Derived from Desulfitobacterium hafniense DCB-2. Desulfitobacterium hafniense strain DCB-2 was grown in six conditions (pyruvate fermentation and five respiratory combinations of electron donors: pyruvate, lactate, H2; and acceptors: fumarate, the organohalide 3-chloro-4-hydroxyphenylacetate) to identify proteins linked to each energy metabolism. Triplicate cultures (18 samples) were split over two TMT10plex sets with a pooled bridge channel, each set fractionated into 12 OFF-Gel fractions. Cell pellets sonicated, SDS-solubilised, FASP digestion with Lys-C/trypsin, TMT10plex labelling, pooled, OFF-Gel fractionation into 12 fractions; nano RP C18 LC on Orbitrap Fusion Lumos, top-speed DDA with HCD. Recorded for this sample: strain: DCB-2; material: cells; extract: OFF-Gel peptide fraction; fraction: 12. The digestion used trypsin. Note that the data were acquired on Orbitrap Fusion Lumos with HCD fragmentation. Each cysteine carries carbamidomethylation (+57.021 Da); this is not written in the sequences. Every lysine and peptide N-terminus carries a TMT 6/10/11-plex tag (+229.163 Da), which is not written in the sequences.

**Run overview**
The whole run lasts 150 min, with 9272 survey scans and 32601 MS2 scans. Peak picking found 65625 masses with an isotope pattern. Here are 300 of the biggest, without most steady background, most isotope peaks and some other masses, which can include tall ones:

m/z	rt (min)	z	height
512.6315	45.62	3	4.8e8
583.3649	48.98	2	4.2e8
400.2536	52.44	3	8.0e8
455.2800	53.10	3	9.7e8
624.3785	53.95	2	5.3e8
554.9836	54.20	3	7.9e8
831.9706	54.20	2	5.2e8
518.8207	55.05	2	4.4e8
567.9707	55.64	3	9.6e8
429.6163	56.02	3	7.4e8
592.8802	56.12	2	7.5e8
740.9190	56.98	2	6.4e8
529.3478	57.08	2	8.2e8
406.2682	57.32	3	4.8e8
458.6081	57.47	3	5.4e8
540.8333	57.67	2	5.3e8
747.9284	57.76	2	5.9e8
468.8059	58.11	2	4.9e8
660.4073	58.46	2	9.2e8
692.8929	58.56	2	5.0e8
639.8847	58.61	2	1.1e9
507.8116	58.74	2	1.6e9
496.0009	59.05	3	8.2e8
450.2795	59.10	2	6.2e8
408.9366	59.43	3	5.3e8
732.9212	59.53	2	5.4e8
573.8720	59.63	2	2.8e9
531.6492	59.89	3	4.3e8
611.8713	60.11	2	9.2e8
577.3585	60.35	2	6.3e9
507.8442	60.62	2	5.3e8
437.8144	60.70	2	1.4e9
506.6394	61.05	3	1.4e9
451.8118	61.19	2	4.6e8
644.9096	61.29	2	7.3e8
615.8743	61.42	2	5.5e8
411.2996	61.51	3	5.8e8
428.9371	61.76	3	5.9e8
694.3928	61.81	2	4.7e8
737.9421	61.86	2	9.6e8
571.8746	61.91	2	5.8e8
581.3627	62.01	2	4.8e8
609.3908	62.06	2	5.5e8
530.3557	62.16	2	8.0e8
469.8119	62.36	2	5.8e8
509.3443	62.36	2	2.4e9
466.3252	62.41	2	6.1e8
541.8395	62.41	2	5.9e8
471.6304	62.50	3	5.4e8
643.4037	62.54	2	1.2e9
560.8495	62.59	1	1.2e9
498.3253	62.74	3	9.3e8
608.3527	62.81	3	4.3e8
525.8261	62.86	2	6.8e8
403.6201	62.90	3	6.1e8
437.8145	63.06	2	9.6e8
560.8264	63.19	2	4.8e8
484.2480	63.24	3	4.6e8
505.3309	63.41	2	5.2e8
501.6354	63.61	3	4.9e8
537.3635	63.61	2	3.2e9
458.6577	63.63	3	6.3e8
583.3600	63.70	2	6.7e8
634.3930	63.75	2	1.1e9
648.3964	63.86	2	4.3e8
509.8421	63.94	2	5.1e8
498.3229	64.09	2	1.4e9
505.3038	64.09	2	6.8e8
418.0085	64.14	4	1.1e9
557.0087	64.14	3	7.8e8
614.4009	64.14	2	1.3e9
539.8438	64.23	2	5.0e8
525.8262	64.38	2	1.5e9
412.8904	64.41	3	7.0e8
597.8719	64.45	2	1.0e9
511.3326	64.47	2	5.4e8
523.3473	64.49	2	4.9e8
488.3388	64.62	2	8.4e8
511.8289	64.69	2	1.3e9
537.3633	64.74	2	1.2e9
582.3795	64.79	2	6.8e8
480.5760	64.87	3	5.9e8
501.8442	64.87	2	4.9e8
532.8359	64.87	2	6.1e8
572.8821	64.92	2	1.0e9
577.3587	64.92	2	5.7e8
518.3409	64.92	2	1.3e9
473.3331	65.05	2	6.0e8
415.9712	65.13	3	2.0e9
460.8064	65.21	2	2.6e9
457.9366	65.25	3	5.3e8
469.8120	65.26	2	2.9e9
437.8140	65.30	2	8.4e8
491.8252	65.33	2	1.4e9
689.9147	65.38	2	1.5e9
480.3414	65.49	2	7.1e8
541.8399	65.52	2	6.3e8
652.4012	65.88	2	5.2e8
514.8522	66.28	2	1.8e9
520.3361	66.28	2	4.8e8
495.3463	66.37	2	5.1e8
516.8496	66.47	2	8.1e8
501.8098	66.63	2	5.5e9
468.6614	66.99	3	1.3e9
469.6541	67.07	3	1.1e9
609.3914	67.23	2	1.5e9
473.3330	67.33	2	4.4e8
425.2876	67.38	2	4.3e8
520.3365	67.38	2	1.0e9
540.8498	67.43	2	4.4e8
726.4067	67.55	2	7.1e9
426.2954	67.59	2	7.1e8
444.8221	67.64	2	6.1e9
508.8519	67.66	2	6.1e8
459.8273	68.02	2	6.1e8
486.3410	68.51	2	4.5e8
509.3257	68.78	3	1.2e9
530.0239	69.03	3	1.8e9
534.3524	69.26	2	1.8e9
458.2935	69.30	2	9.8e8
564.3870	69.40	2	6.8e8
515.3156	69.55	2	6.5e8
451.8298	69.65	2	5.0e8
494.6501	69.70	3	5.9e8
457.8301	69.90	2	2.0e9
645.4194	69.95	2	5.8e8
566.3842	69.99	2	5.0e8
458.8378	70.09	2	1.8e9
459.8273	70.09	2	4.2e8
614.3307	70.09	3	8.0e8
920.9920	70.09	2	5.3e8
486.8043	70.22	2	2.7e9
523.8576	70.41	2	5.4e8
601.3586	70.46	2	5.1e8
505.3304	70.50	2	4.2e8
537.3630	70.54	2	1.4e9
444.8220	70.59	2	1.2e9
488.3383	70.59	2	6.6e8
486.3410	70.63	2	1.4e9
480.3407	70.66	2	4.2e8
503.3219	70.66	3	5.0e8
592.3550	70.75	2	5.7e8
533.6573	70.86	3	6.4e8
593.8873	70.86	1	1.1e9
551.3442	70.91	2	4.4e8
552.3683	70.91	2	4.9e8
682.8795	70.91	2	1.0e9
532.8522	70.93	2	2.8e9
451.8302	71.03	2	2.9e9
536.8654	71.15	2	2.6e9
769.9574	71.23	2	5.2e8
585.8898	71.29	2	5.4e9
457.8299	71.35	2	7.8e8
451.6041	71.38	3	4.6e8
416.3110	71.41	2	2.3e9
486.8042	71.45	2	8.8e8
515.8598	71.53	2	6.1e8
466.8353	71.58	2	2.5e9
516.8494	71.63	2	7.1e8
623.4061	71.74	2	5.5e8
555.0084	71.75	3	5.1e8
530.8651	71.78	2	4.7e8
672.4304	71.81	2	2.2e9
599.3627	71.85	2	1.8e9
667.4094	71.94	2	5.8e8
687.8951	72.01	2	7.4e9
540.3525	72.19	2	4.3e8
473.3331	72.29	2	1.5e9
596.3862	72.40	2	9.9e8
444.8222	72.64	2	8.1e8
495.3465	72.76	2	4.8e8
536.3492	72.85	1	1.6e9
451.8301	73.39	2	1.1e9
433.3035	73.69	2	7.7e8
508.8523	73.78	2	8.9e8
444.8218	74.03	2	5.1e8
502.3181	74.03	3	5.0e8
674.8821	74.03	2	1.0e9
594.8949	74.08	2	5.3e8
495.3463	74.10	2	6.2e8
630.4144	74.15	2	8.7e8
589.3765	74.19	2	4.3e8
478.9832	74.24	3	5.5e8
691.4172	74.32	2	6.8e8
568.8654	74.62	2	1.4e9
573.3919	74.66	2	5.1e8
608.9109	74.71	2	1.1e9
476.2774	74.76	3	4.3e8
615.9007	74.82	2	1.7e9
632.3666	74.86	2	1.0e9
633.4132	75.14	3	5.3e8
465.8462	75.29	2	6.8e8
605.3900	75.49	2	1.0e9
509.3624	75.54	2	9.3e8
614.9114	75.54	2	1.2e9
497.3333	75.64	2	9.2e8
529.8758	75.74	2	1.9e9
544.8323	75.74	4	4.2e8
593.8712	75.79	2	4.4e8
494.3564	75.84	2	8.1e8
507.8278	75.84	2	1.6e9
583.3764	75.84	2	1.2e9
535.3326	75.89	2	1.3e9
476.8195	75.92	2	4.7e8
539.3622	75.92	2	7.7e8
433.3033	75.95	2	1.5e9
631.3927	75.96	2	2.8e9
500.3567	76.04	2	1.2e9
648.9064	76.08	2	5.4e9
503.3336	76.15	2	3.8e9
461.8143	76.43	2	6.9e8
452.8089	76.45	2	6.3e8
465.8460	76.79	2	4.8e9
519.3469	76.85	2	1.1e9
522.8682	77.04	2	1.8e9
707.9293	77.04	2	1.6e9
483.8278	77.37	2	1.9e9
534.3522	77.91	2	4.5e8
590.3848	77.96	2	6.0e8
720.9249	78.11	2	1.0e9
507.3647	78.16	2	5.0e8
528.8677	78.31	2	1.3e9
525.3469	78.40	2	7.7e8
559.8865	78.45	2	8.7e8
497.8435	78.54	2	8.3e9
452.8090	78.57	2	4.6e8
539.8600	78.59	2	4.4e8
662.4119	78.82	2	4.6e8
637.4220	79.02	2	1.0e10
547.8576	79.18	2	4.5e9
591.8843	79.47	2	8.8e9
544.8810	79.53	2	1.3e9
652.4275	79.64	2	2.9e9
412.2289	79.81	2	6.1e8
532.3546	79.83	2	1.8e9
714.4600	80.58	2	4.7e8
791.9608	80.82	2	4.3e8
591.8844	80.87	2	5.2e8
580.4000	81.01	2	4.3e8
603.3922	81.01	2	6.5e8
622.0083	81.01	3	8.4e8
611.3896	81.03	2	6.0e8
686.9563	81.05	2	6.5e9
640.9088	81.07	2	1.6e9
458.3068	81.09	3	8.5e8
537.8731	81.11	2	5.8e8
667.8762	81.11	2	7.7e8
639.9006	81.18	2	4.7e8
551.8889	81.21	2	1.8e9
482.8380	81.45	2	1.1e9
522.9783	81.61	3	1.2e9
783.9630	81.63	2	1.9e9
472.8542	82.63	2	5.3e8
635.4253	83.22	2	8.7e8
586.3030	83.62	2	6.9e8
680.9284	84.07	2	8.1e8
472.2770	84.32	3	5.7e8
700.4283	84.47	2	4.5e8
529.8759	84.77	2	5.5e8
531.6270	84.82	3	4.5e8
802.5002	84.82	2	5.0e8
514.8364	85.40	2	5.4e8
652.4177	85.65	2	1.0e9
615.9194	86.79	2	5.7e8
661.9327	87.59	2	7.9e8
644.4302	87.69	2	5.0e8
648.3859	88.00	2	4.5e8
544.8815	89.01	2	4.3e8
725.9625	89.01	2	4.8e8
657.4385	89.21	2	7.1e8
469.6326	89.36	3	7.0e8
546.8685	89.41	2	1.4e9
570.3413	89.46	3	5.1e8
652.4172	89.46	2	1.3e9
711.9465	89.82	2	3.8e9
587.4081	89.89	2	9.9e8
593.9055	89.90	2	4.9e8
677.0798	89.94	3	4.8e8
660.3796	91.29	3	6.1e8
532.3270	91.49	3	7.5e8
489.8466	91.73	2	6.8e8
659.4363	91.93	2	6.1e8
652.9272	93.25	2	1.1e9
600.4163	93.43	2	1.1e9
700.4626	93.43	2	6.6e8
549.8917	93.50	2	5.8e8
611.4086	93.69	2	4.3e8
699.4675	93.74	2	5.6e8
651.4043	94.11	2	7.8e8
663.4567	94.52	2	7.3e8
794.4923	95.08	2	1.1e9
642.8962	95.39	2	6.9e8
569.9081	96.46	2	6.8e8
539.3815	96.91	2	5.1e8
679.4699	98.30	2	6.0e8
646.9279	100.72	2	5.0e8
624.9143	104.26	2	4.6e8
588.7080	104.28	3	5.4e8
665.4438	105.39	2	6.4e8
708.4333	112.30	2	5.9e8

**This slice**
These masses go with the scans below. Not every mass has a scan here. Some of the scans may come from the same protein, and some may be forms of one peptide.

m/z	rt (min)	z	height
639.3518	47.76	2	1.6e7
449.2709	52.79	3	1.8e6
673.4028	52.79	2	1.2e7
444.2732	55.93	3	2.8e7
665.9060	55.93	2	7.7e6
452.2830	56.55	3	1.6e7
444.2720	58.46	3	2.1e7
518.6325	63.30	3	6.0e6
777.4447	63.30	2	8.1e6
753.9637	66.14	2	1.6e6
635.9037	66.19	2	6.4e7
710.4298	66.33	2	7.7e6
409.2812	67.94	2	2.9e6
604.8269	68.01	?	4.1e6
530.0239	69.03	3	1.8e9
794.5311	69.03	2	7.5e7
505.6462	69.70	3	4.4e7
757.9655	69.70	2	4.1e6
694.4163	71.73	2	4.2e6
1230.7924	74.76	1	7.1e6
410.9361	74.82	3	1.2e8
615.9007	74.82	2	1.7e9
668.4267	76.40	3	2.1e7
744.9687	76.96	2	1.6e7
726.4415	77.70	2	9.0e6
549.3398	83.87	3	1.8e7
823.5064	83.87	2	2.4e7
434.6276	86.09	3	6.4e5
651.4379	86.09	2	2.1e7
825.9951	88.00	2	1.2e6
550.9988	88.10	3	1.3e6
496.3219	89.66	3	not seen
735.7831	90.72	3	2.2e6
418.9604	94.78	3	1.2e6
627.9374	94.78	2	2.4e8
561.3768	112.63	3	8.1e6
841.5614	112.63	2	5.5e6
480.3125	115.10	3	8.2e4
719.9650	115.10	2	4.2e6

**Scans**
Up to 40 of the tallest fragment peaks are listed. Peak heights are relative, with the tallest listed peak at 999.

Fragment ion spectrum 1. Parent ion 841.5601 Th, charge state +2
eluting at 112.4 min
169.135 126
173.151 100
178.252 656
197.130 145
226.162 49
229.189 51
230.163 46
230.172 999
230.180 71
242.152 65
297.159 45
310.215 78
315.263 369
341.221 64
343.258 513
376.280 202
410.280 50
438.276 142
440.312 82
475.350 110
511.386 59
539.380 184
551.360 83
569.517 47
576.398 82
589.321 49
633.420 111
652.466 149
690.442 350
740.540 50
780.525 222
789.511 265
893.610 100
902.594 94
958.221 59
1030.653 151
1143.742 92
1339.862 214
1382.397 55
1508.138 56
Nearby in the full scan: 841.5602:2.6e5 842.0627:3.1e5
Interpreted peaks:
  230.172 whole tag
  343.258 b1
  315.263 a1
  690.442 y5
  789.511 y6
  780.525 b5
  1339.862 y11
  376.280 y1
  539.380 b3
  1030.653 y8
  652.466 b4
  197.130 internal PV
  438.276 internal PVIQ
  169.135 internal PV-CO
  633.420 y4
  475.350 y2
  893.610 b6
  902.594 y7
  1143.742 y9
  551.360 internal PVIQI
  440.312 b2
  576.398 y3
  310.215 internal PVI
  242.152 internal IQ
  341.221 internal VIQ
  511.386 a3
Call: LPVIQIVGGTVK - firm

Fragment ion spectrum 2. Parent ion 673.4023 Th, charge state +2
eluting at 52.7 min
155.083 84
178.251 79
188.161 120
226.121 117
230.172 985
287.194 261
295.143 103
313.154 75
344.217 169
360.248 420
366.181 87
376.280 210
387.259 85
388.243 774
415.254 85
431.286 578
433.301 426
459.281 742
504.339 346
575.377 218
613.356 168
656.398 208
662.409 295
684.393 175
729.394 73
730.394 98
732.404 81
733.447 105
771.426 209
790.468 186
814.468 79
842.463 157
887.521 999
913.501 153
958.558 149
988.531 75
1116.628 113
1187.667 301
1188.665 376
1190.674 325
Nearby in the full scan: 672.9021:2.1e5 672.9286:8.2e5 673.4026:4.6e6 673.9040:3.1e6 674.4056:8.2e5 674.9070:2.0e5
Interpreted peaks:
  887.521 y8
  230.172 whole tag
  388.243 b2
  459.281 b3
  431.286 a3
  433.301 y2
  360.248 a2
  504.339 y3
  662.409 y5
  287.194 b1
  575.377 y4
  376.280 y1
  771.426 b7
  656.398 a6
  790.468 y7
  684.393 b6
  613.356 b5
  842.463 b8
  913.501 b9
  958.558 y9
  226.121 internal APG
  733.447 y6
  155.083 internal PG
  814.468 a8
  313.154 internal PGAS
Call: GTAPGASAAGK - firm

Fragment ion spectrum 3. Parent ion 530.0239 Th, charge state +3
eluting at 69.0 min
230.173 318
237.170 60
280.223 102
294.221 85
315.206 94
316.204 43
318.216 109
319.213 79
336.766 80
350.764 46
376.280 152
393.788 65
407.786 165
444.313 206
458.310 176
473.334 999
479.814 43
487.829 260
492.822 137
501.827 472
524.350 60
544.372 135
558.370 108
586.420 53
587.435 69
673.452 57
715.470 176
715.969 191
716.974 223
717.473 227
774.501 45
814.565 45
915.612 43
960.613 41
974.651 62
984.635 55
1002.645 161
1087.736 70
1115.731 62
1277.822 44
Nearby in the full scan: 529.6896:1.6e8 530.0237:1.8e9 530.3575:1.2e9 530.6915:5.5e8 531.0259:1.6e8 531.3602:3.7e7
Interpreted peaks:
  473.334 y2
  501.827 b5^2
  230.173 whole tag
  458.310 b4^2
  407.786 b3^2
  1002.645 b5
  376.280 y1
  492.822 b5-H2O^2
  558.370 b6^2
  294.221 b1^2
  1087.736 a6
  587.435 b1
  974.651 a5
  1115.731 b6
  524.350 precursor-NH3^3
  237.170 y2^2
  673.452 y4
  984.635 b5-H2O
  586.420 y3
  350.764 b2^2
  814.565 b3
  774.501 y5
  915.612 b4
Call: KLNTSIPK - firm

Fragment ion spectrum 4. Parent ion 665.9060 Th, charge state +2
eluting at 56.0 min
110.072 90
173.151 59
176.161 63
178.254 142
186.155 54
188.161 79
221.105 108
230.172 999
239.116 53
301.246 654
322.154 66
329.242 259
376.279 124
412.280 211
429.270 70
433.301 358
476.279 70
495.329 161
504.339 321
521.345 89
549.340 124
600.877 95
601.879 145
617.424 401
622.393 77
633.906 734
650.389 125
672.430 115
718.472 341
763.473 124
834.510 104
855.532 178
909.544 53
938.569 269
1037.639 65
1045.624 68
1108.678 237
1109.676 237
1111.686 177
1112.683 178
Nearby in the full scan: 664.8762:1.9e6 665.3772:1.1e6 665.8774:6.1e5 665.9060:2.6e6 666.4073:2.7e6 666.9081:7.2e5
Interpreted peaks:
  230.172 whole tag
  633.906 precursor-CH4SO^2
  301.246 a1
  617.424 y4
  433.301 y2
  718.472 y5
  504.339 y3
  938.569 y7-CH4SO
  329.242 b1
  412.280 b2-CH4SO
  855.532 y6
  650.389 b4-CH4SO
  763.473 b5-CH4SO
  549.340 b3-CH4SO
  376.279 y1
  834.510 b6-CH4SO
  110.072 immonium H
  476.279 b2
Call: VM(+15.99)HTLAGK - firm

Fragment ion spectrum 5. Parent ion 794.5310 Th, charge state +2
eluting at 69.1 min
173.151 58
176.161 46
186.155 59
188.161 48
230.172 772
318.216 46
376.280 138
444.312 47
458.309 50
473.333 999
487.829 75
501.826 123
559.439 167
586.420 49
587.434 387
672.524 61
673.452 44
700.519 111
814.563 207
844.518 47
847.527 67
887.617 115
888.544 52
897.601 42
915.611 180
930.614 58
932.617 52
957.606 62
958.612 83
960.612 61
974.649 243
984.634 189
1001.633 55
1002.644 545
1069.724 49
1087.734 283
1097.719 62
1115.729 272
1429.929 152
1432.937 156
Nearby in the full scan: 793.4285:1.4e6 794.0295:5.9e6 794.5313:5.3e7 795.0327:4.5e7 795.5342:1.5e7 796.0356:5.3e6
Same neutral mass as scan 3, at another charge and at about the same time. Recurring here: that scan's b4^2, b5, b5^2, b6, y1, y2, y3 and y4.
Interpreted peaks:
  473.333 y2
  230.172 whole tag
  1002.644 b5
  587.434 b1
  1087.734 a6
  1115.729 b6
  974.649 a5
  814.563 b3
  984.634 b5-H2O
  915.611 b4
  559.439 a1
  376.280 y1
  501.826 b5^2
  887.617 a4
  700.519 b2
  1097.719 b6-H2O
  672.524 a2
  1001.633 y7
  888.544 y6
  458.309 b4^2
  586.420 y3
  673.452 y4
  897.601 b4-H2O
Call: KLNTSIPK - firm

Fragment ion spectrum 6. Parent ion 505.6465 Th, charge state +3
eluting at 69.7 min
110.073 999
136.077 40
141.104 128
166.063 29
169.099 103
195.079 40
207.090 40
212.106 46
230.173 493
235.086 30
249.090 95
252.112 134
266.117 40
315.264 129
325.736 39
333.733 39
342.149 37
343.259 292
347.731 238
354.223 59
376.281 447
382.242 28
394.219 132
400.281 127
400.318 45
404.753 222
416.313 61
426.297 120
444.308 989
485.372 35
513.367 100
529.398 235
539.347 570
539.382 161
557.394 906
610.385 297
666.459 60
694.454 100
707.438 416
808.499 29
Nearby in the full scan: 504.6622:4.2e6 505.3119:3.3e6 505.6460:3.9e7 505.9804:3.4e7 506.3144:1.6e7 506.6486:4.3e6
Interpreted peaks:
  110.073 immonium H
  444.308 b2
  557.394 b3
  539.347 y2
  230.173 whole tag
  376.281 y1
  707.438 y4
  610.385 y3
  343.259 b1
  347.731 b4^2
  529.398 a3
  404.753 b5^2
  539.382 b3-H2O
  252.112 internal HN
  315.264 a1
  141.104 internal PA-CO
  426.297 b2-H2O
  169.099 internal PA
  694.454 b4
  416.313 a2
  666.459 a4
  354.223 y4^2
  212.106 internal NP
  136.077 immonium Y
  808.499 b5
Call: ITIHNPAYK - firm

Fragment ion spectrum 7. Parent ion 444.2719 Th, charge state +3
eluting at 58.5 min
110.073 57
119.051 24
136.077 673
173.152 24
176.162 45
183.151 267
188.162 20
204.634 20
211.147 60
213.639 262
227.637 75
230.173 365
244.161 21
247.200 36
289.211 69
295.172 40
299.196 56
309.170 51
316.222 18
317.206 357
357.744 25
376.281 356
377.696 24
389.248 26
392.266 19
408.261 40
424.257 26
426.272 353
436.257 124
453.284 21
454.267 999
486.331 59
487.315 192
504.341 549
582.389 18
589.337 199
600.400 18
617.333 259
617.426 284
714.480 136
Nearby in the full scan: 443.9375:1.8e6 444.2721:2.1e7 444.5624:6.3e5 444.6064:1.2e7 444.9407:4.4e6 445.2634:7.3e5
Interpreted peaks:
  454.267 b2
  136.077 immonium Y
  504.341 y2
  230.173 whole tag
  317.206 b1
  376.281 y1
  426.272 a2
  617.426 y3
  183.151 internal PL-CO
  617.333 b3
  589.337 a3
  487.315 y2-NH3
  714.480 y4
  436.257 b2-H2O
  227.637 b2^2
  289.211 a1
  211.147 internal PL
  486.331 y2-H2O
  110.073 immonium H
  309.170 b3^2
  357.744 y4^2
  244.161 y2-NH3^2
  600.400 y3-NH3
Call: SHYPLQK - firm

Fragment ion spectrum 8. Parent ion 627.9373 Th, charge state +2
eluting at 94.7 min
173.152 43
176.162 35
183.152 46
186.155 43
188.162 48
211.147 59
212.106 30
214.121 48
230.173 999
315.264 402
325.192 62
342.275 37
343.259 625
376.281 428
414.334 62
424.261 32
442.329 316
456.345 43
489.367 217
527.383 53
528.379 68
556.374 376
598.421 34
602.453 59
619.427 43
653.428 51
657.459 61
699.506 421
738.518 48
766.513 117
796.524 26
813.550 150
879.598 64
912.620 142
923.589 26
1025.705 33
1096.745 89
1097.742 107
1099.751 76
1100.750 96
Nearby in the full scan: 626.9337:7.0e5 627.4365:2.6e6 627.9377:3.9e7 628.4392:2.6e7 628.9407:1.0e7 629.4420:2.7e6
Interpreted peaks:
  230.173 whole tag
  343.259 b1
  376.281 y1
  699.506 y4
  315.264 a1
  556.374 b3
  442.329 b2
  489.367 y2
  813.550 y5
  912.620 y6
  766.513 b5
  528.379 a3
  879.598 b6
  414.334 a2
  325.192 internal NPL
  602.453 y3
  211.147 internal PL
  653.428 b4
  214.121 internal VN
  738.518 a5
  183.152 internal PL-CO
  619.427 precursor-NH3^2
  424.261 internal VNPL
  212.106 internal NP
  796.524 y5-NH3
Call: IVNPLIK - good

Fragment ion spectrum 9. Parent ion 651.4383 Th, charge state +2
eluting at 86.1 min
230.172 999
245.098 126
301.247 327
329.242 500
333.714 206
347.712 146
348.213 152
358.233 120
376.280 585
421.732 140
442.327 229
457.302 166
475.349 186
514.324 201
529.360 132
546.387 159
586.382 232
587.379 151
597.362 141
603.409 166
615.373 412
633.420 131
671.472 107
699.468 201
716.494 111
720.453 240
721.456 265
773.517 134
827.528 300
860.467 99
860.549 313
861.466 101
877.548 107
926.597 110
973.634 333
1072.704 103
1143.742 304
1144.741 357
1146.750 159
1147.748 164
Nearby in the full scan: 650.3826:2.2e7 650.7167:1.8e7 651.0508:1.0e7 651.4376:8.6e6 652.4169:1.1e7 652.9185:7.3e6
Interpreted peaks:
  230.172 whole tag
  376.280 y1
  329.242 b1
  973.634 y7
  301.247 a1
  860.549 y6
  827.528 b6
  586.382 b4
  442.327 b2
  699.468 b5
  475.349 y2
  603.409 y3
  773.517 y5
  529.360 b3
  716.494 y4
  926.597 b7
  671.472 a5
Call: VISGLQVK - firm

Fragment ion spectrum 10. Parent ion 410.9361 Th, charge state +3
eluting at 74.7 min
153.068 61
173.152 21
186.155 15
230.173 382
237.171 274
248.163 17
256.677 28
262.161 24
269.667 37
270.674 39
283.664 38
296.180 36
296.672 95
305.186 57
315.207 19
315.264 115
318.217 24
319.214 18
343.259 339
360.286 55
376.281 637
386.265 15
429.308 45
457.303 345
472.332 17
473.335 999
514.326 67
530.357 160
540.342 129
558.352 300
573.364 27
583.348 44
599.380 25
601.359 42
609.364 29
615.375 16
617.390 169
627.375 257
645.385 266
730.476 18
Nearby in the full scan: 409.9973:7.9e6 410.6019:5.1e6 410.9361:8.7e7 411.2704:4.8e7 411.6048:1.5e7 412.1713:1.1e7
Against scan 5, this peptide measures about 357.26 Da lighter. Shared peaks include that scan's y1 and y2. Shifted by that mass: scan 5's b2 to 343.259 (b1 here), b3 to 457.303 (b2 here), b4 to 558.352 (b3 here), b5 to 645.385 (b4 here).
Interpreted peaks:
  473.335 y2
  376.281 y1
  230.173 whole tag
  457.303 b2
  343.259 b1
  558.352 b3
  237.171 y2^2
  645.385 b4
  627.375 b4-H2O
  617.390 a4
  530.357 a3
  540.342 b3-H2O
  315.264 a1
  429.308 a2
Call: LNTSIPK - firm

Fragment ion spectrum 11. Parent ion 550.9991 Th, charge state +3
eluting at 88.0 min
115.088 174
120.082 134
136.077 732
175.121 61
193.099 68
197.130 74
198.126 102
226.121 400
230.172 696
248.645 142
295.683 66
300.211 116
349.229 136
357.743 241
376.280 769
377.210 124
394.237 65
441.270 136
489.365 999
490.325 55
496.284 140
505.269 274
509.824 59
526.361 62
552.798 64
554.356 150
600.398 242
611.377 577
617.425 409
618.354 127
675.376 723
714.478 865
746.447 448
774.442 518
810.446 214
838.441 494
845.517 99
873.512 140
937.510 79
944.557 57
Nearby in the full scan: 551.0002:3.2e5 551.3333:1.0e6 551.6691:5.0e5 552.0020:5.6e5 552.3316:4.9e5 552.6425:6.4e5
Interpreted peaks:
  489.365 y2
  714.478 y4
  376.280 y1
  136.077 immonium Y
  675.376 b4
  230.172 whole tag
  611.377 b4-CH4SO
  774.442 b5-CH4SO
  838.441 b5
  617.425 y3
  226.121 internal PQ
  505.269 b2
  600.398 y3-NH3
  357.743 y4^2
  810.446 a5
  554.356 b3-CH4SO
  873.512 b6-CH4SO
  349.229 y4-NH3^2
  441.270 b2-CH4SO
  618.354 b3
  377.210 b1
  198.126 internal PQ-CO
  937.510 b6
  197.130 internal VP
Call: M(+15.99)QLGYVPQLK - firm

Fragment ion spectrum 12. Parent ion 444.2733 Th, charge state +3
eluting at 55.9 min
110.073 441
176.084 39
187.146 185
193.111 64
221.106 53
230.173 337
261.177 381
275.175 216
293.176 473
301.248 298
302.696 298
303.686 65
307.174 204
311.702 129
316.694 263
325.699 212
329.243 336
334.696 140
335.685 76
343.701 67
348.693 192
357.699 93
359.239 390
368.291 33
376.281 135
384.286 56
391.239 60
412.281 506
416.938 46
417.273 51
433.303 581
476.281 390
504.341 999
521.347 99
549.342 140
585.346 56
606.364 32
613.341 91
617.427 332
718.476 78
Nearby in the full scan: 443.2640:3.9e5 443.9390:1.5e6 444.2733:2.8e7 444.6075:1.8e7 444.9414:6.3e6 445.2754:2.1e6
The same neutral mass as scan 4, in a different charge state and at about the same time. Shared peaks include scan 4's b1, b2, y1, y2, y3, y4 and y5.
Interpreted peaks:
  504.341 y3
  433.303 y2
  412.281 b2-CH4SO
  110.073 immonium H
  476.281 b2
  230.173 whole tag
  329.243 b1
  617.427 y4
  301.248 a1
  307.174 b3^2
  348.693 b4-H2O^2
  549.342 b3-CH4SO
  376.281 y1
  357.699 b4^2
  613.341 b3
  718.476 y5
  585.346 a3
Call: VM(+15.99)HTLAGK - firm

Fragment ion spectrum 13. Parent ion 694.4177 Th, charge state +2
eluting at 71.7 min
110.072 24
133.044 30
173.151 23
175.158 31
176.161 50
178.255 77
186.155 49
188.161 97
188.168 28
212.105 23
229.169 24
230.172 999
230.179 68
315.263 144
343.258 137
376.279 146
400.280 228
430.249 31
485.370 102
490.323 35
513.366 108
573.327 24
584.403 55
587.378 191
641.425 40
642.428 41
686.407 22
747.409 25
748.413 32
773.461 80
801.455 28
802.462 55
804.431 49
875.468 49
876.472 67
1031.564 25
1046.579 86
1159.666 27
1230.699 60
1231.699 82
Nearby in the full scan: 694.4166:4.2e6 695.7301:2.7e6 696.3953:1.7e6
Interpreted peaks:
  230.172 whole tag
  400.280 b2
  587.378 y3
  376.279 y1
  315.263 a1
  343.258 b1
  513.366 b3
  485.370 a3
  773.461 a6
  584.403 b4
  875.468 y6
  804.431 y5
  641.425 b5
  490.323 y2
  133.044 immonium C(cam)
  801.455 b6
  747.409 y4
Call: IGIAGCPNK - firm

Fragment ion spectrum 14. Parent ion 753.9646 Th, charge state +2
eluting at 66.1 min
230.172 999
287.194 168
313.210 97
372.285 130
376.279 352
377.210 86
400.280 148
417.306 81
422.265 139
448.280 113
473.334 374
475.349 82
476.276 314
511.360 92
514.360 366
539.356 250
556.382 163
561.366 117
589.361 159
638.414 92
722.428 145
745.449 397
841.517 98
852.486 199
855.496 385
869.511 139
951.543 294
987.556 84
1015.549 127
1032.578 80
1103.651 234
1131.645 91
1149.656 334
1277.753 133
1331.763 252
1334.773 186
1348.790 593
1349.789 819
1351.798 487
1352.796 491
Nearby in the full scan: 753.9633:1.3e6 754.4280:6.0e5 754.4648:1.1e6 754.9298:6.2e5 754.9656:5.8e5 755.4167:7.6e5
Interpreted peaks:
  230.172 whole tag
  745.449 precursor-NH3^2
  376.279 y1
  476.276 y6^2
  951.543 y6
  539.356 b3-NH3
  1103.651 a8
  852.486 b6-NH3
  287.194 b1
  556.382 b3
  400.280 b2
  869.511 b6
  372.285 a2
  1015.549 b7-NH3
  841.517 a6
  638.414 y3
  1131.645 b8
  475.349 y2
  1032.578 b7
Call: GLRPSEYVK - firm

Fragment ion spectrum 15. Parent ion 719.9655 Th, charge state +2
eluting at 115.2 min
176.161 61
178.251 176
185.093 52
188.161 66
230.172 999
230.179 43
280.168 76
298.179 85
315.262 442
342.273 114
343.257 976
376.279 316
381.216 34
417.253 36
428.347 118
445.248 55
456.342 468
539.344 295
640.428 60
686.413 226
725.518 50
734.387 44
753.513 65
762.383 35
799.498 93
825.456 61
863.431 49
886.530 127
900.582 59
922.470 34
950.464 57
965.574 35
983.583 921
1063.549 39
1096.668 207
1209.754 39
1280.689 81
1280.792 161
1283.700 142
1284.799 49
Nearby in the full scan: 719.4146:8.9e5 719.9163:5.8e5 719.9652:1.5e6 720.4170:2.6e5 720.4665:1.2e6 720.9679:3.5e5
Interpreted peaks:
  230.172 whole tag
  343.257 b1
  983.583 y6
  456.342 b2
  315.262 a1
  376.279 y1
  539.344 y2
  686.413 y3
  1096.668 y7
  886.530 y5
  428.347 a2
  799.498 y4
  298.179 internal IPS
  280.168 internal IPS-H2O
  753.513 b5
  640.428 b4
  900.582 b6
  445.248 internal PSLF
  185.093 internal PS
  725.518 a5
  965.574 y6-H2O
Call: IIPSLFYK - firm

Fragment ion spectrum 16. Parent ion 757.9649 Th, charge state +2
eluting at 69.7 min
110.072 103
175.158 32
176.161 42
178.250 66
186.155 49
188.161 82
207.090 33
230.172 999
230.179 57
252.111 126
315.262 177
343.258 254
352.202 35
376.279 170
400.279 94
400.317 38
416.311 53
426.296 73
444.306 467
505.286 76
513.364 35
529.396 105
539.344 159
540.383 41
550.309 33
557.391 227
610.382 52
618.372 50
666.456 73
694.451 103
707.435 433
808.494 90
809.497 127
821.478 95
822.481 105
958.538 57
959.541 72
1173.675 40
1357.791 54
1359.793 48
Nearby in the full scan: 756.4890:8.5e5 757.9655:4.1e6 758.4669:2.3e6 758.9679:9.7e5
Same neutral mass as scan 6, in a different charge state and at about the same time. Recurring here: that scan's b2, b3, b4, b5, y1, y2, y3 and y4.
Interpreted peaks:
  230.172 whole tag
  444.306 b2
  707.435 y4
  343.258 b1
  557.391 b3
  315.262 a1
  376.279 y1
  539.344 y2
  252.111 internal HN
  529.396 a3
  694.451 b4
  110.072 immonium H
  821.478 y5
  808.494 b5
  666.456 a4
  426.296 b2-H2O
  958.538 y6
  416.311 a2
  610.382 y3
  352.202 internal TIH
Call: ITIHNPAYK - firm

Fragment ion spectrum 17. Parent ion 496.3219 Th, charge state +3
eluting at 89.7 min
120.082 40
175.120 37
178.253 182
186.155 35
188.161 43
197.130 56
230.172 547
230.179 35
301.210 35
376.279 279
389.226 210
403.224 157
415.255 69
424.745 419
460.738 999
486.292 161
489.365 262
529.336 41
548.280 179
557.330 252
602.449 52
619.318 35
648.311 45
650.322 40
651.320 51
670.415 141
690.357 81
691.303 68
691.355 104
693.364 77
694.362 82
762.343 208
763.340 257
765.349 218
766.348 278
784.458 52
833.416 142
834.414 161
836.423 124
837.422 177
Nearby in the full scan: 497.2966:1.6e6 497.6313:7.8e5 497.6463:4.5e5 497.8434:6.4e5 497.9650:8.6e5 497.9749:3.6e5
Interpreted peaks:
  230.172 whole tag
  376.279 y1
  489.365 y2
  557.330 b4
  486.292 b3
  670.415 b5
  415.255 b2
  602.449 y3
  784.458 b6
  529.336 a4
  301.210 b1
Call: ANAALNTLIK - firm

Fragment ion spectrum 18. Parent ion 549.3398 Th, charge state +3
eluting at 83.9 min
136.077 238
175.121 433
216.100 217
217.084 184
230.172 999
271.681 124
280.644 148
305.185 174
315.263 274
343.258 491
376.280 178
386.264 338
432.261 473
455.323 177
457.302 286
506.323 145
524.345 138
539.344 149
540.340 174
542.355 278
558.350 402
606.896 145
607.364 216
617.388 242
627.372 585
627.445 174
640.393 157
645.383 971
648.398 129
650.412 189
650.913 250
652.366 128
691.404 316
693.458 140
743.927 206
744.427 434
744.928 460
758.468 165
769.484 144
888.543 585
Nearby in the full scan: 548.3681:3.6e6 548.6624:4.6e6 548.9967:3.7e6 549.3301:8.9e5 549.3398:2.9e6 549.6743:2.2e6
Relative to scan 10, this peptide measures about 415.21 Da heavier. Shared peaks include that scan's b1, b2, b3 and b4. Shifted by that mass: scan 10's y2 to 888.543 (y6 here).
Interpreted peaks:
  230.172 whole tag
  645.383 b4
  888.543 y6
  627.372 b4-H2O
  343.258 b1
  558.350 b3
  457.302 b2
  542.355 internal PKS
  315.263 a1
  650.913 b8^2 M+1
  617.388 a4
  216.100 y2-H2O
  650.412 b8^2
  217.084 y2-NH3
  455.323 internal PK
  540.340 b3-H2O
  758.468 b5
  606.896 b7^2
  769.484 internal PKSIN
  524.345 internal PKS-H2O
Call: LNTSIPKSINT - firm

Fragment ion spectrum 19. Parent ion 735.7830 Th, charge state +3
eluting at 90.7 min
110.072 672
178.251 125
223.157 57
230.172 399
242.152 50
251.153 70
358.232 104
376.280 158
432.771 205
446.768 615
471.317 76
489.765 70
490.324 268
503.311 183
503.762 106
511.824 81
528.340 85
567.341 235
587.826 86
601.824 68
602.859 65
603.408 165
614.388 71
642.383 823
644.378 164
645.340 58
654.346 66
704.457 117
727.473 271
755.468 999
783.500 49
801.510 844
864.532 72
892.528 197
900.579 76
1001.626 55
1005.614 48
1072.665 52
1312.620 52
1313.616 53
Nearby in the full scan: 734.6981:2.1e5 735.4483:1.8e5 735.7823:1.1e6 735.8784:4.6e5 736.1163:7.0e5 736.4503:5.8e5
Interpreted peaks:
  755.468 b5
  801.510 y5
  642.383 b4
  110.072 immonium H
  446.768 b6^2
  230.172 whole tag
  727.473 a5
  490.324 y2
  567.341 b8^2
  892.528 b6
  503.311 b7^2
  603.408 y3
  644.378 b10-H2O^2
  376.280 y1
  704.457 y4
  358.232 b1
  528.340 b3
  471.317 b2
  900.579 y6
  864.532 a6
  614.388 a4
  251.153 internal IH
  602.859 b9^2
  223.157 internal IH-CO
  1001.626 y7
  1072.665 y8
  242.152 internal LQ
  783.500 y5-H2O
  1005.614 b7
Call: QLGNIHLQATVPTINK - firm

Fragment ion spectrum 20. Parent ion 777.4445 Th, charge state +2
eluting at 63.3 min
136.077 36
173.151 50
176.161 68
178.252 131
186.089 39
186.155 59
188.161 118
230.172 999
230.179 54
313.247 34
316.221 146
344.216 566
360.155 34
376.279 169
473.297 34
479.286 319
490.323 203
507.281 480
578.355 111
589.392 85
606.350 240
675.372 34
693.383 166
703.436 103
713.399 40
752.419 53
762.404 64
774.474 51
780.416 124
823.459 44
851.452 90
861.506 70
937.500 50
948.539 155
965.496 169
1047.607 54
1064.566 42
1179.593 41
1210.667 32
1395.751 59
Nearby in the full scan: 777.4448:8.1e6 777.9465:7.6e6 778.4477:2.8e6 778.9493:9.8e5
Interpreted peaks:
  230.172 whole tag
  344.216 b1
  507.281 b2
  479.286 a2
  606.350 b3
  490.323 y2
  376.279 y1
  965.496 b7
  693.383 b4
  948.539 y7
  316.221 a1
  780.416 b5
  578.355 a3
  703.436 y4
  851.452 b6
  589.392 y3
  861.506 y6
  762.404 b5-H2O
  1047.607 y8
  752.419 a5
  774.474 y5
  937.500 a7
  823.459 a6
  1064.566 b8
  186.089 internal AN
  136.077 immonium Y
  360.155 internal SSAN
  473.297 y2-NH3
  675.372 b4-H2O
  1210.667 y9
Call: NYVSSANVNK - firm

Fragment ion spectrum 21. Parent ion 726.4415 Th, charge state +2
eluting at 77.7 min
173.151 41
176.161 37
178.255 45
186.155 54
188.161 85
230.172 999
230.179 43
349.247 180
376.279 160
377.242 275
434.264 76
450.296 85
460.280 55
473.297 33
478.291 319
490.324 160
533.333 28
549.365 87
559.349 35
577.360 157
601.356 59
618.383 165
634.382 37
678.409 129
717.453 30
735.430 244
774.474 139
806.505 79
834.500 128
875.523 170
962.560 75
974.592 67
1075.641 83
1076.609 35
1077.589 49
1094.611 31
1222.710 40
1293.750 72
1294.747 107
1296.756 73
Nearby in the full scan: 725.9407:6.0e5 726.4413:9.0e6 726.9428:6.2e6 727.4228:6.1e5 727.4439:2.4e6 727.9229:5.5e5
Interpreted peaks:
  230.172 whole tag
  478.291 b2
  377.242 b1
  735.430 b5
  349.247 a1
  875.523 y6
  618.383 y3
  490.324 y2
  376.279 y1
  577.360 b3
  774.474 y5
  678.409 b4
  834.500 b6
  549.365 a3
  450.296 a2
  1075.641 y8
  806.505 a6
  962.560 b7
  974.592 y7
  601.356 y3-NH3
  460.280 b2-H2O
  559.349 b3-H2O
  1076.609 b8
  473.297 y2-NH3
  717.453 y4
Call: FTVTGVQNK - firm

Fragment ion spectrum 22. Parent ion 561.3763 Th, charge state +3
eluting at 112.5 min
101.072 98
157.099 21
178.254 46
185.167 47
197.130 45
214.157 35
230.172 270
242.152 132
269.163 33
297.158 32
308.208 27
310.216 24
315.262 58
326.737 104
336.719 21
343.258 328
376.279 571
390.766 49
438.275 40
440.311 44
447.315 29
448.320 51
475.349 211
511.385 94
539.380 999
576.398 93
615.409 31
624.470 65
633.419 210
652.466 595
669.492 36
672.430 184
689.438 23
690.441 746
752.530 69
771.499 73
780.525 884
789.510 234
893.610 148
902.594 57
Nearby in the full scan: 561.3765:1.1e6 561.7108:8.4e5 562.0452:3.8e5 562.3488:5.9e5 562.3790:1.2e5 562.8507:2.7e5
The same neutral mass as scan 1, in a different charge state and at about the same time. Recurring here: that scan's b6, y1, y2, y3, y4, y5, y6 and y7.
Interpreted peaks:
  539.380 b3
  780.525 b5
  690.441 y5
  652.466 b4
  376.279 y1
  343.258 b1
  230.172 whole tag
  789.510 y6
  475.349 y2
  633.419 y4
  672.430 y5-H2O
  893.610 b6
  242.152 internal IQ
  101.072 immonium Q
  511.385 a3
  576.398 y3
  771.499 y6-H2O
  752.530 a5
  624.470 a4
  315.262 a1
  902.594 y7
  197.130 internal PV
  440.311 b2
  438.275 internal PVIQ
  214.157 internal IQ-CO
  615.409 y4-H2O
  308.208 y4-H2O^2
  310.216 internal PVI
  336.719 y5-H2O^2
  157.099 internal VG
Call: LPVIQIVGGTVK - firm

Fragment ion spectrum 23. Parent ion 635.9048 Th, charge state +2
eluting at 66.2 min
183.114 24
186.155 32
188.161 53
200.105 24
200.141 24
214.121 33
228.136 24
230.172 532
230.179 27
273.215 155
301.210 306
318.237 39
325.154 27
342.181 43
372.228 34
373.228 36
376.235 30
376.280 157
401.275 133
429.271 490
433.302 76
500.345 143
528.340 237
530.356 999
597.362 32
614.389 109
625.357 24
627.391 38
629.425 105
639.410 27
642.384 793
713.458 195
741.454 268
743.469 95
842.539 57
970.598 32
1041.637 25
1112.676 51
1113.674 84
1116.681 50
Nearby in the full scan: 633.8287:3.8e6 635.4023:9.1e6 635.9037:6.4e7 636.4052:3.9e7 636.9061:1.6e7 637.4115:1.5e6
Interpreted peaks:
  530.356 y3
  642.384 b4
  230.172 whole tag
  429.271 b2
  301.210 b1
  741.454 b5
  528.340 b3
  713.458 a5
  376.280 y1
  273.215 a1
  500.345 a3
  401.275 a2
  614.389 a4
  629.425 y4
  743.469 y5
  433.302 y2
  842.539 y6
  342.181 internal QVN
  627.391 precursor-NH3^2
  214.121 internal VN
  970.598 y7
  625.357 b4-NH3
  200.141 internal QV-CO
  228.136 internal QV
Call: AQVNVPGK - firm

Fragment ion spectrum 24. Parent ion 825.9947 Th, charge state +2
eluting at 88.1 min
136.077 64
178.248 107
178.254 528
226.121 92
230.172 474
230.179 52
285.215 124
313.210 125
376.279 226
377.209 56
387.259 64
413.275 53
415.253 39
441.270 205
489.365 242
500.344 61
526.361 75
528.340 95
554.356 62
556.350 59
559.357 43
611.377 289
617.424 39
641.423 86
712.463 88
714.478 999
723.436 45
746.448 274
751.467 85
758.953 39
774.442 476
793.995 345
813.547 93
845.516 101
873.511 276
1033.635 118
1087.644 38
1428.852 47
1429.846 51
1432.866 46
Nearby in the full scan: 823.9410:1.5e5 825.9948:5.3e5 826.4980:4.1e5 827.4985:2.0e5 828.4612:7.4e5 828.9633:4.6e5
The same neutral mass as scan 11, at another charge and at about the same time. Shared peaks include that scan's b1, y1, y2, y3 and y4.
Interpreted peaks:
  714.478 y4
  774.442 b5-CH4SO
  230.172 whole tag
  793.995 precursor-CH4SO^2
  611.377 b4-CH4SO
  873.511 b6-CH4SO
  489.365 y2
  376.279 y1
  441.270 b2-CH4SO
  1033.635 y7
  813.547 y5
  136.077 immonium Y
  554.356 b3-CH4SO
  377.209 b1
  617.424 y3
Call: M(+15.99)QLGYVPQLK - firm

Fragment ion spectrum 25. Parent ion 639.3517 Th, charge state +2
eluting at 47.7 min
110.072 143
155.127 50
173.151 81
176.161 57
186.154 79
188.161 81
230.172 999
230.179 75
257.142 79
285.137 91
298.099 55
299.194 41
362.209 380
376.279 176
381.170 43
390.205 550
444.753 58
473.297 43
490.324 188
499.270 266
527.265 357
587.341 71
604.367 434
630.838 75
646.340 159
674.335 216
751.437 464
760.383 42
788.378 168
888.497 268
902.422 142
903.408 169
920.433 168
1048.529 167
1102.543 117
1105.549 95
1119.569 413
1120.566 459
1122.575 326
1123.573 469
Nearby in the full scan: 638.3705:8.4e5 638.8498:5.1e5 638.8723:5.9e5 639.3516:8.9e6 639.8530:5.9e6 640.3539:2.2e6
Interpreted peaks: nothing assigned
Call: no peptide assigned

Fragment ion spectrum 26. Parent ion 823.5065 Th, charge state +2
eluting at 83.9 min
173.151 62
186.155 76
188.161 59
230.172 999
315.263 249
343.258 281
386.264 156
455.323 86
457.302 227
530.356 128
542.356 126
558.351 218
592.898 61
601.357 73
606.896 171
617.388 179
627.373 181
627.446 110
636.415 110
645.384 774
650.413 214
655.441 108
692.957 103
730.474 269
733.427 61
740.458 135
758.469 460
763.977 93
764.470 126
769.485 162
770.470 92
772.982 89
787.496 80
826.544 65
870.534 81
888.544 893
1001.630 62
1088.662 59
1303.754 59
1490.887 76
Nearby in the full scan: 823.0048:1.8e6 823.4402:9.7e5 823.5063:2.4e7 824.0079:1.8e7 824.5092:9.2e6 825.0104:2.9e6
The same neutral mass as scan 18, in a different charge state and at about the same time. Recurring here: that scan's b1, b2, b3, b4, b5, b7^2, b8^2 and y6.
Interpreted peaks:
  230.172 whole tag
  888.544 y6
  645.384 b4
  758.469 b5
  343.258 b1
  730.474 a5
  315.263 a1
  457.302 b2
  558.351 b3
  650.413 b8^2
  627.373 b4-H2O
  617.388 a4
  606.896 b7^2
  769.485 internal PKSIN
  740.458 b5-H2O
  530.356 a3
  542.356 internal PKS
  655.441 internal SIPK
  763.977 b10^2
  455.323 internal PK
  870.534 y6-H2O
  1001.630 y7
  1303.754 y10
  1088.662 y8
Call: LNTSIPKSINT - firm

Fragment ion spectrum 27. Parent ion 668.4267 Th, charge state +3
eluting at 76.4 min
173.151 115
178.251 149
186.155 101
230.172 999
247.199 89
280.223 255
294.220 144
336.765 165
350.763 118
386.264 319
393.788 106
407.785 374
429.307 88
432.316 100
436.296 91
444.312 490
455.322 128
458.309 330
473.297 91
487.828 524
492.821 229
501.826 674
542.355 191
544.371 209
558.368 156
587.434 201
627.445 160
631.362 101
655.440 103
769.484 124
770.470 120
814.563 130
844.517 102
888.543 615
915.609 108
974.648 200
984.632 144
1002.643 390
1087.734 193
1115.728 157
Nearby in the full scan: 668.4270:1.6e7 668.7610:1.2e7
Compared with scan 26, the neutral mass is about 357.26 Da heavier. The peaks in common include scan 26's y6. Shifted by that mass: that scan's b2 to 814.563 (b3 here), b3 to 915.609 (b4 here), b4 to 1002.643 (b5 here), b5 to 1115.728 (b6 here).
Interpreted peaks:
  230.172 whole tag
  501.826 b5^2
  888.543 y6
  1002.643 b5
  407.785 b3^2
  458.309 b4^2
  492.821 b5-H2O^2
  587.434 b1
  974.648 a5
  1087.734 a6
  542.355 internal PKS
  1115.728 b6
  558.368 b6^2
  294.220 b1^2
  984.632 b5-H2O
  814.563 b3
  455.322 internal PK
  769.484 internal PKSIN
  350.763 b2^2
  915.609 b4
  655.440 internal SIPK
Call: KLNTSIPKSINT - firm

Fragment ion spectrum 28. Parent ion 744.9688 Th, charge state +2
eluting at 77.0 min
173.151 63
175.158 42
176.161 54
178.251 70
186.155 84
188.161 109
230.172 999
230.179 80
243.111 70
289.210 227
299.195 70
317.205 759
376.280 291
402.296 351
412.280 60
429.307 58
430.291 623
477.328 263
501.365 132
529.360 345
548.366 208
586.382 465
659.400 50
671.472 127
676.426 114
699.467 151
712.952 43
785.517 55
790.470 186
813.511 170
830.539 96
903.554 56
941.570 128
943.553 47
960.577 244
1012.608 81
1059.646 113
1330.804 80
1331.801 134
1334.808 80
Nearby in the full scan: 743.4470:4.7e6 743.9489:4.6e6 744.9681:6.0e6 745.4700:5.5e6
Interpreted peaks:
  230.172 whole tag
  317.205 b1
  430.291 b2
  586.382 b4
  402.296 a2
  529.360 b3
  376.280 y1
  477.328 y2
  960.577 y7
  289.210 a1
  548.366 y3
  790.470 y5
  813.511 b6
  699.467 b5
  501.365 a3
  941.570 b7
  671.472 a5
  676.426 y4
  1059.646 y8
  1012.608 b8
  243.111 internal NQ
  412.280 b2-H2O
  903.554 y6
  785.517 a6
  659.400 y4-NH3
  943.553 y7-NH3
Call: SIVGLNQATK - firm

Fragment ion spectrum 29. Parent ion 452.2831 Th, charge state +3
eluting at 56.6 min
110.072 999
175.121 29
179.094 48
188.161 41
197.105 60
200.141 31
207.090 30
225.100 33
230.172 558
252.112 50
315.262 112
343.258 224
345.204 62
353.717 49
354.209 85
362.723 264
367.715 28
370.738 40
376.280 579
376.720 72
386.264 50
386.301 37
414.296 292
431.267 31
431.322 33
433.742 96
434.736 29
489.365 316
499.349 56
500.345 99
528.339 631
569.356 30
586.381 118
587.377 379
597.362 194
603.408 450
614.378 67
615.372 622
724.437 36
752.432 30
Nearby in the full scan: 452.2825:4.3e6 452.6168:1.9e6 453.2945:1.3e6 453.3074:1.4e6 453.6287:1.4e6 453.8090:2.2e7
Interpreted peaks:
  110.072 immonium H
  528.339 b3
  615.372 b4
  376.280 y1
  230.172 whole tag
  603.408 y3
  587.377 a4
  489.365 y2
  414.296 b2
  343.258 b1
  597.362 b4-H2O
  586.381 y3-NH3
  315.262 a1
  500.345 a3
  433.742 b6^2
  376.720 b5^2
  197.105 internal SH-CO
  252.112 internal HN
  370.738 y4^2
  386.301 a2
  724.437 a5
  225.100 internal SH
  752.432 b5
  207.090 internal SH-H2O
  367.715 b5-H2O^2
Call: LANSHNIK - firm

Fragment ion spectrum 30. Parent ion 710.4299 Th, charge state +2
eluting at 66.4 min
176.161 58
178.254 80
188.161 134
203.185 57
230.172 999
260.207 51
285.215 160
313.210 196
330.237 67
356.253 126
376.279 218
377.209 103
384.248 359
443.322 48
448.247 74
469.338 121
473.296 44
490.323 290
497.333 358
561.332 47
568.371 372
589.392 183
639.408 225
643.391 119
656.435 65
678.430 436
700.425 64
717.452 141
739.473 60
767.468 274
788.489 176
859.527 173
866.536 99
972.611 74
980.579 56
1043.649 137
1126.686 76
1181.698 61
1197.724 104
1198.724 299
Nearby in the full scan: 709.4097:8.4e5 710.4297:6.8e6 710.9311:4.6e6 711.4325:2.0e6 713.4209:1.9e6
Interpreted peaks:
  230.172 whole tag
  678.430 precursor-CH4SO^2
  568.371 b4-CH4SO
  384.248 b2-CH4SO
  497.333 b3-CH4SO
  490.323 y2
  767.468 b6-CH4SO
  639.408 b5-CH4SO
  376.279 y1
  589.392 y3
  788.489 y5
  859.527 y6
  717.452 y4
  1043.649 y8
  377.209 b1
  866.536 b7-CH4SO
  972.611 y7
  448.247 b2
  700.425 y4-NH3
  980.579 b8-CH4SO
  561.332 b3
  473.296 y2-NH3
Call: M(+15.99)ALAAQVNK - firm

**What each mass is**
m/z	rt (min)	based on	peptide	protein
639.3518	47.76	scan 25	unlabelled	-
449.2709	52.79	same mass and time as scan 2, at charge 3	GTAPGASAAGK	Acriflavin resistance protein (B8G1J8)
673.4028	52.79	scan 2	GTAPGASAAGK	Acriflavin resistance protein (B8G1J8)
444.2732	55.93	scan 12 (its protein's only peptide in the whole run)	VM(+15.99)HTLAGK	glmU (rests on one peptide)
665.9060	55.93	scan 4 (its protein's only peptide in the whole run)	VM(+15.99)HTLAGK	glmU (rests on one peptide)
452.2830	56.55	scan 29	LANSHNIK	D-lactate dehydrogenase (cytochrome) (B8FVY5)
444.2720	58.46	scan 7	SHYPLQK	gcvT
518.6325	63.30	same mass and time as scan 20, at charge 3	NYVSSANVNK	Ig domain protein group 2 domain protein (B8FQK0)
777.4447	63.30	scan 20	NYVSSANVNK	Ig domain protein group 2 domain protein (B8FQK0)
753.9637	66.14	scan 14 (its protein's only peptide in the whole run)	GLRPSEYVK	Cobalamin (Vitamin B12) biosynthesis CbiG protein (B8G237) (rests on one peptide)
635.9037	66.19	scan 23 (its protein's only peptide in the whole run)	AQVNVPGK	Radical SAM domain protein (B8FTU8) (rests on one peptide)
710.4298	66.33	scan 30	M(+15.99)ALAAQVNK	D-lactate dehydrogenase (cytochrome) (B8FVY5)
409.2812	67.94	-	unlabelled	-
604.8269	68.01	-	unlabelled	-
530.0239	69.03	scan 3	KLNTSIPK	L-lactate permease (B8G2Q9)
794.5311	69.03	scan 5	KLNTSIPK	L-lactate permease (B8G2Q9)
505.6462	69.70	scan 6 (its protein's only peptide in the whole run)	ITIHNPAYK	O-antigen polymerase (B8FWI1) (rests on one peptide)
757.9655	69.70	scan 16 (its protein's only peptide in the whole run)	ITIHNPAYK	O-antigen polymerase (B8FWI1) (rests on one peptide)
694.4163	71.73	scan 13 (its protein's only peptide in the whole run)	IGIAGCPNK	Nitrite and sulphite reductase 4Fe-4S region (B8FZY6) (rests on one peptide)
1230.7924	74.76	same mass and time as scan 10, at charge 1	LNTSIPK	L-lactate permease (B8G2Q9)
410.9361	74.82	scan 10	LNTSIPK	L-lactate permease (B8G2Q9)
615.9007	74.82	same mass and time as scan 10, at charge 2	LNTSIPK	L-lactate permease (B8G2Q9)
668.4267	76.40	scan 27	KLNTSIPKSINT	L-lactate permease (B8G2Q9)
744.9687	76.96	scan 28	SIVGLNQATK	ABC transporter related (B8FYU9)
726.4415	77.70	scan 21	FTVTGVQNK	Acriflavin resistance protein (B8G1J8)
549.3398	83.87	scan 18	LNTSIPKSINT	L-lactate permease (B8G2Q9)
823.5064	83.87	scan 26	LNTSIPKSINT	L-lactate permease (B8G2Q9)
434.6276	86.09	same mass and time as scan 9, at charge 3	VISGLQVK	Ig domain protein group 2 domain protein (B8FQK0)
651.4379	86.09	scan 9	VISGLQVK	Ig domain protein group 2 domain protein (B8FQK0)
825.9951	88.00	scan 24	M(+15.99)QLGYVPQLK	ABC transporter related (B8FYU9)
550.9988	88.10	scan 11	M(+15.99)QLGYVPQLK	ABC transporter related (B8FYU9)
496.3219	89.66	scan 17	ANAALNTLIK	D-lactate dehydrogenase (cytochrome) (B8FVY5)
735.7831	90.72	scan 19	QLGNIHLQATVPTINK	Acriflavin resistance protein (B8G1J8)
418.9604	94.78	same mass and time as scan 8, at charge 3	IVNPLIK	-
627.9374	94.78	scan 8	IVNPLIK	-
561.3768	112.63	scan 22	LPVIQIVGGTVK	L-lactate permease (B8G2Q9)
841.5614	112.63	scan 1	LPVIQIVGGTVK	L-lactate permease (B8G2Q9)
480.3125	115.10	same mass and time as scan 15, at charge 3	IIPSLFYK	gcvT
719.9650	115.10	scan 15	IIPSLFYK	gcvT

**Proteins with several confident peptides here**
- Scans 1, 3, 5, 10, 18, 22, 26 and 27: 5 peptides of L-lactate permease (Dhaf_3391, B8G2Q9). These scans cover residues 49-60 and 612-623 of its 623 residues.
- Scans 2, 19 and 21: 3 peptides of Acriflavin resistance protein (Dhaf_3232, B8G1J8). These scans cover residues 176-184, 781-796 and 1012-1022 of its 1029 residues.
- Scans 7 and 15: 2 peptides of Aminomethyltransferase (gcvT, B8FT33). These scans cover residues 299-305 and 355-362 of its 365 residues.
- Scans 9 and 20: 2 peptides of Ig domain protein group 2 domain protein (Dhaf_1849, B8FQK0). These scans cover residues 132-139 and 232-241 of its 600 residues.
- Scans 11, 24 and 28: 2 peptides of ABC transporter related (Dhaf_2999, B8FYU9). These scans cover residues 48-57 and 75-84 of its 251 residues.
- Scans 17, 29 and 30: 3 peptides of D-lactate dehydrogenase (cytochrome) (Dhaf_0707, B8FVY5). These scans cover residues 53-60, 223-232 and 369-377 of its 433 residues.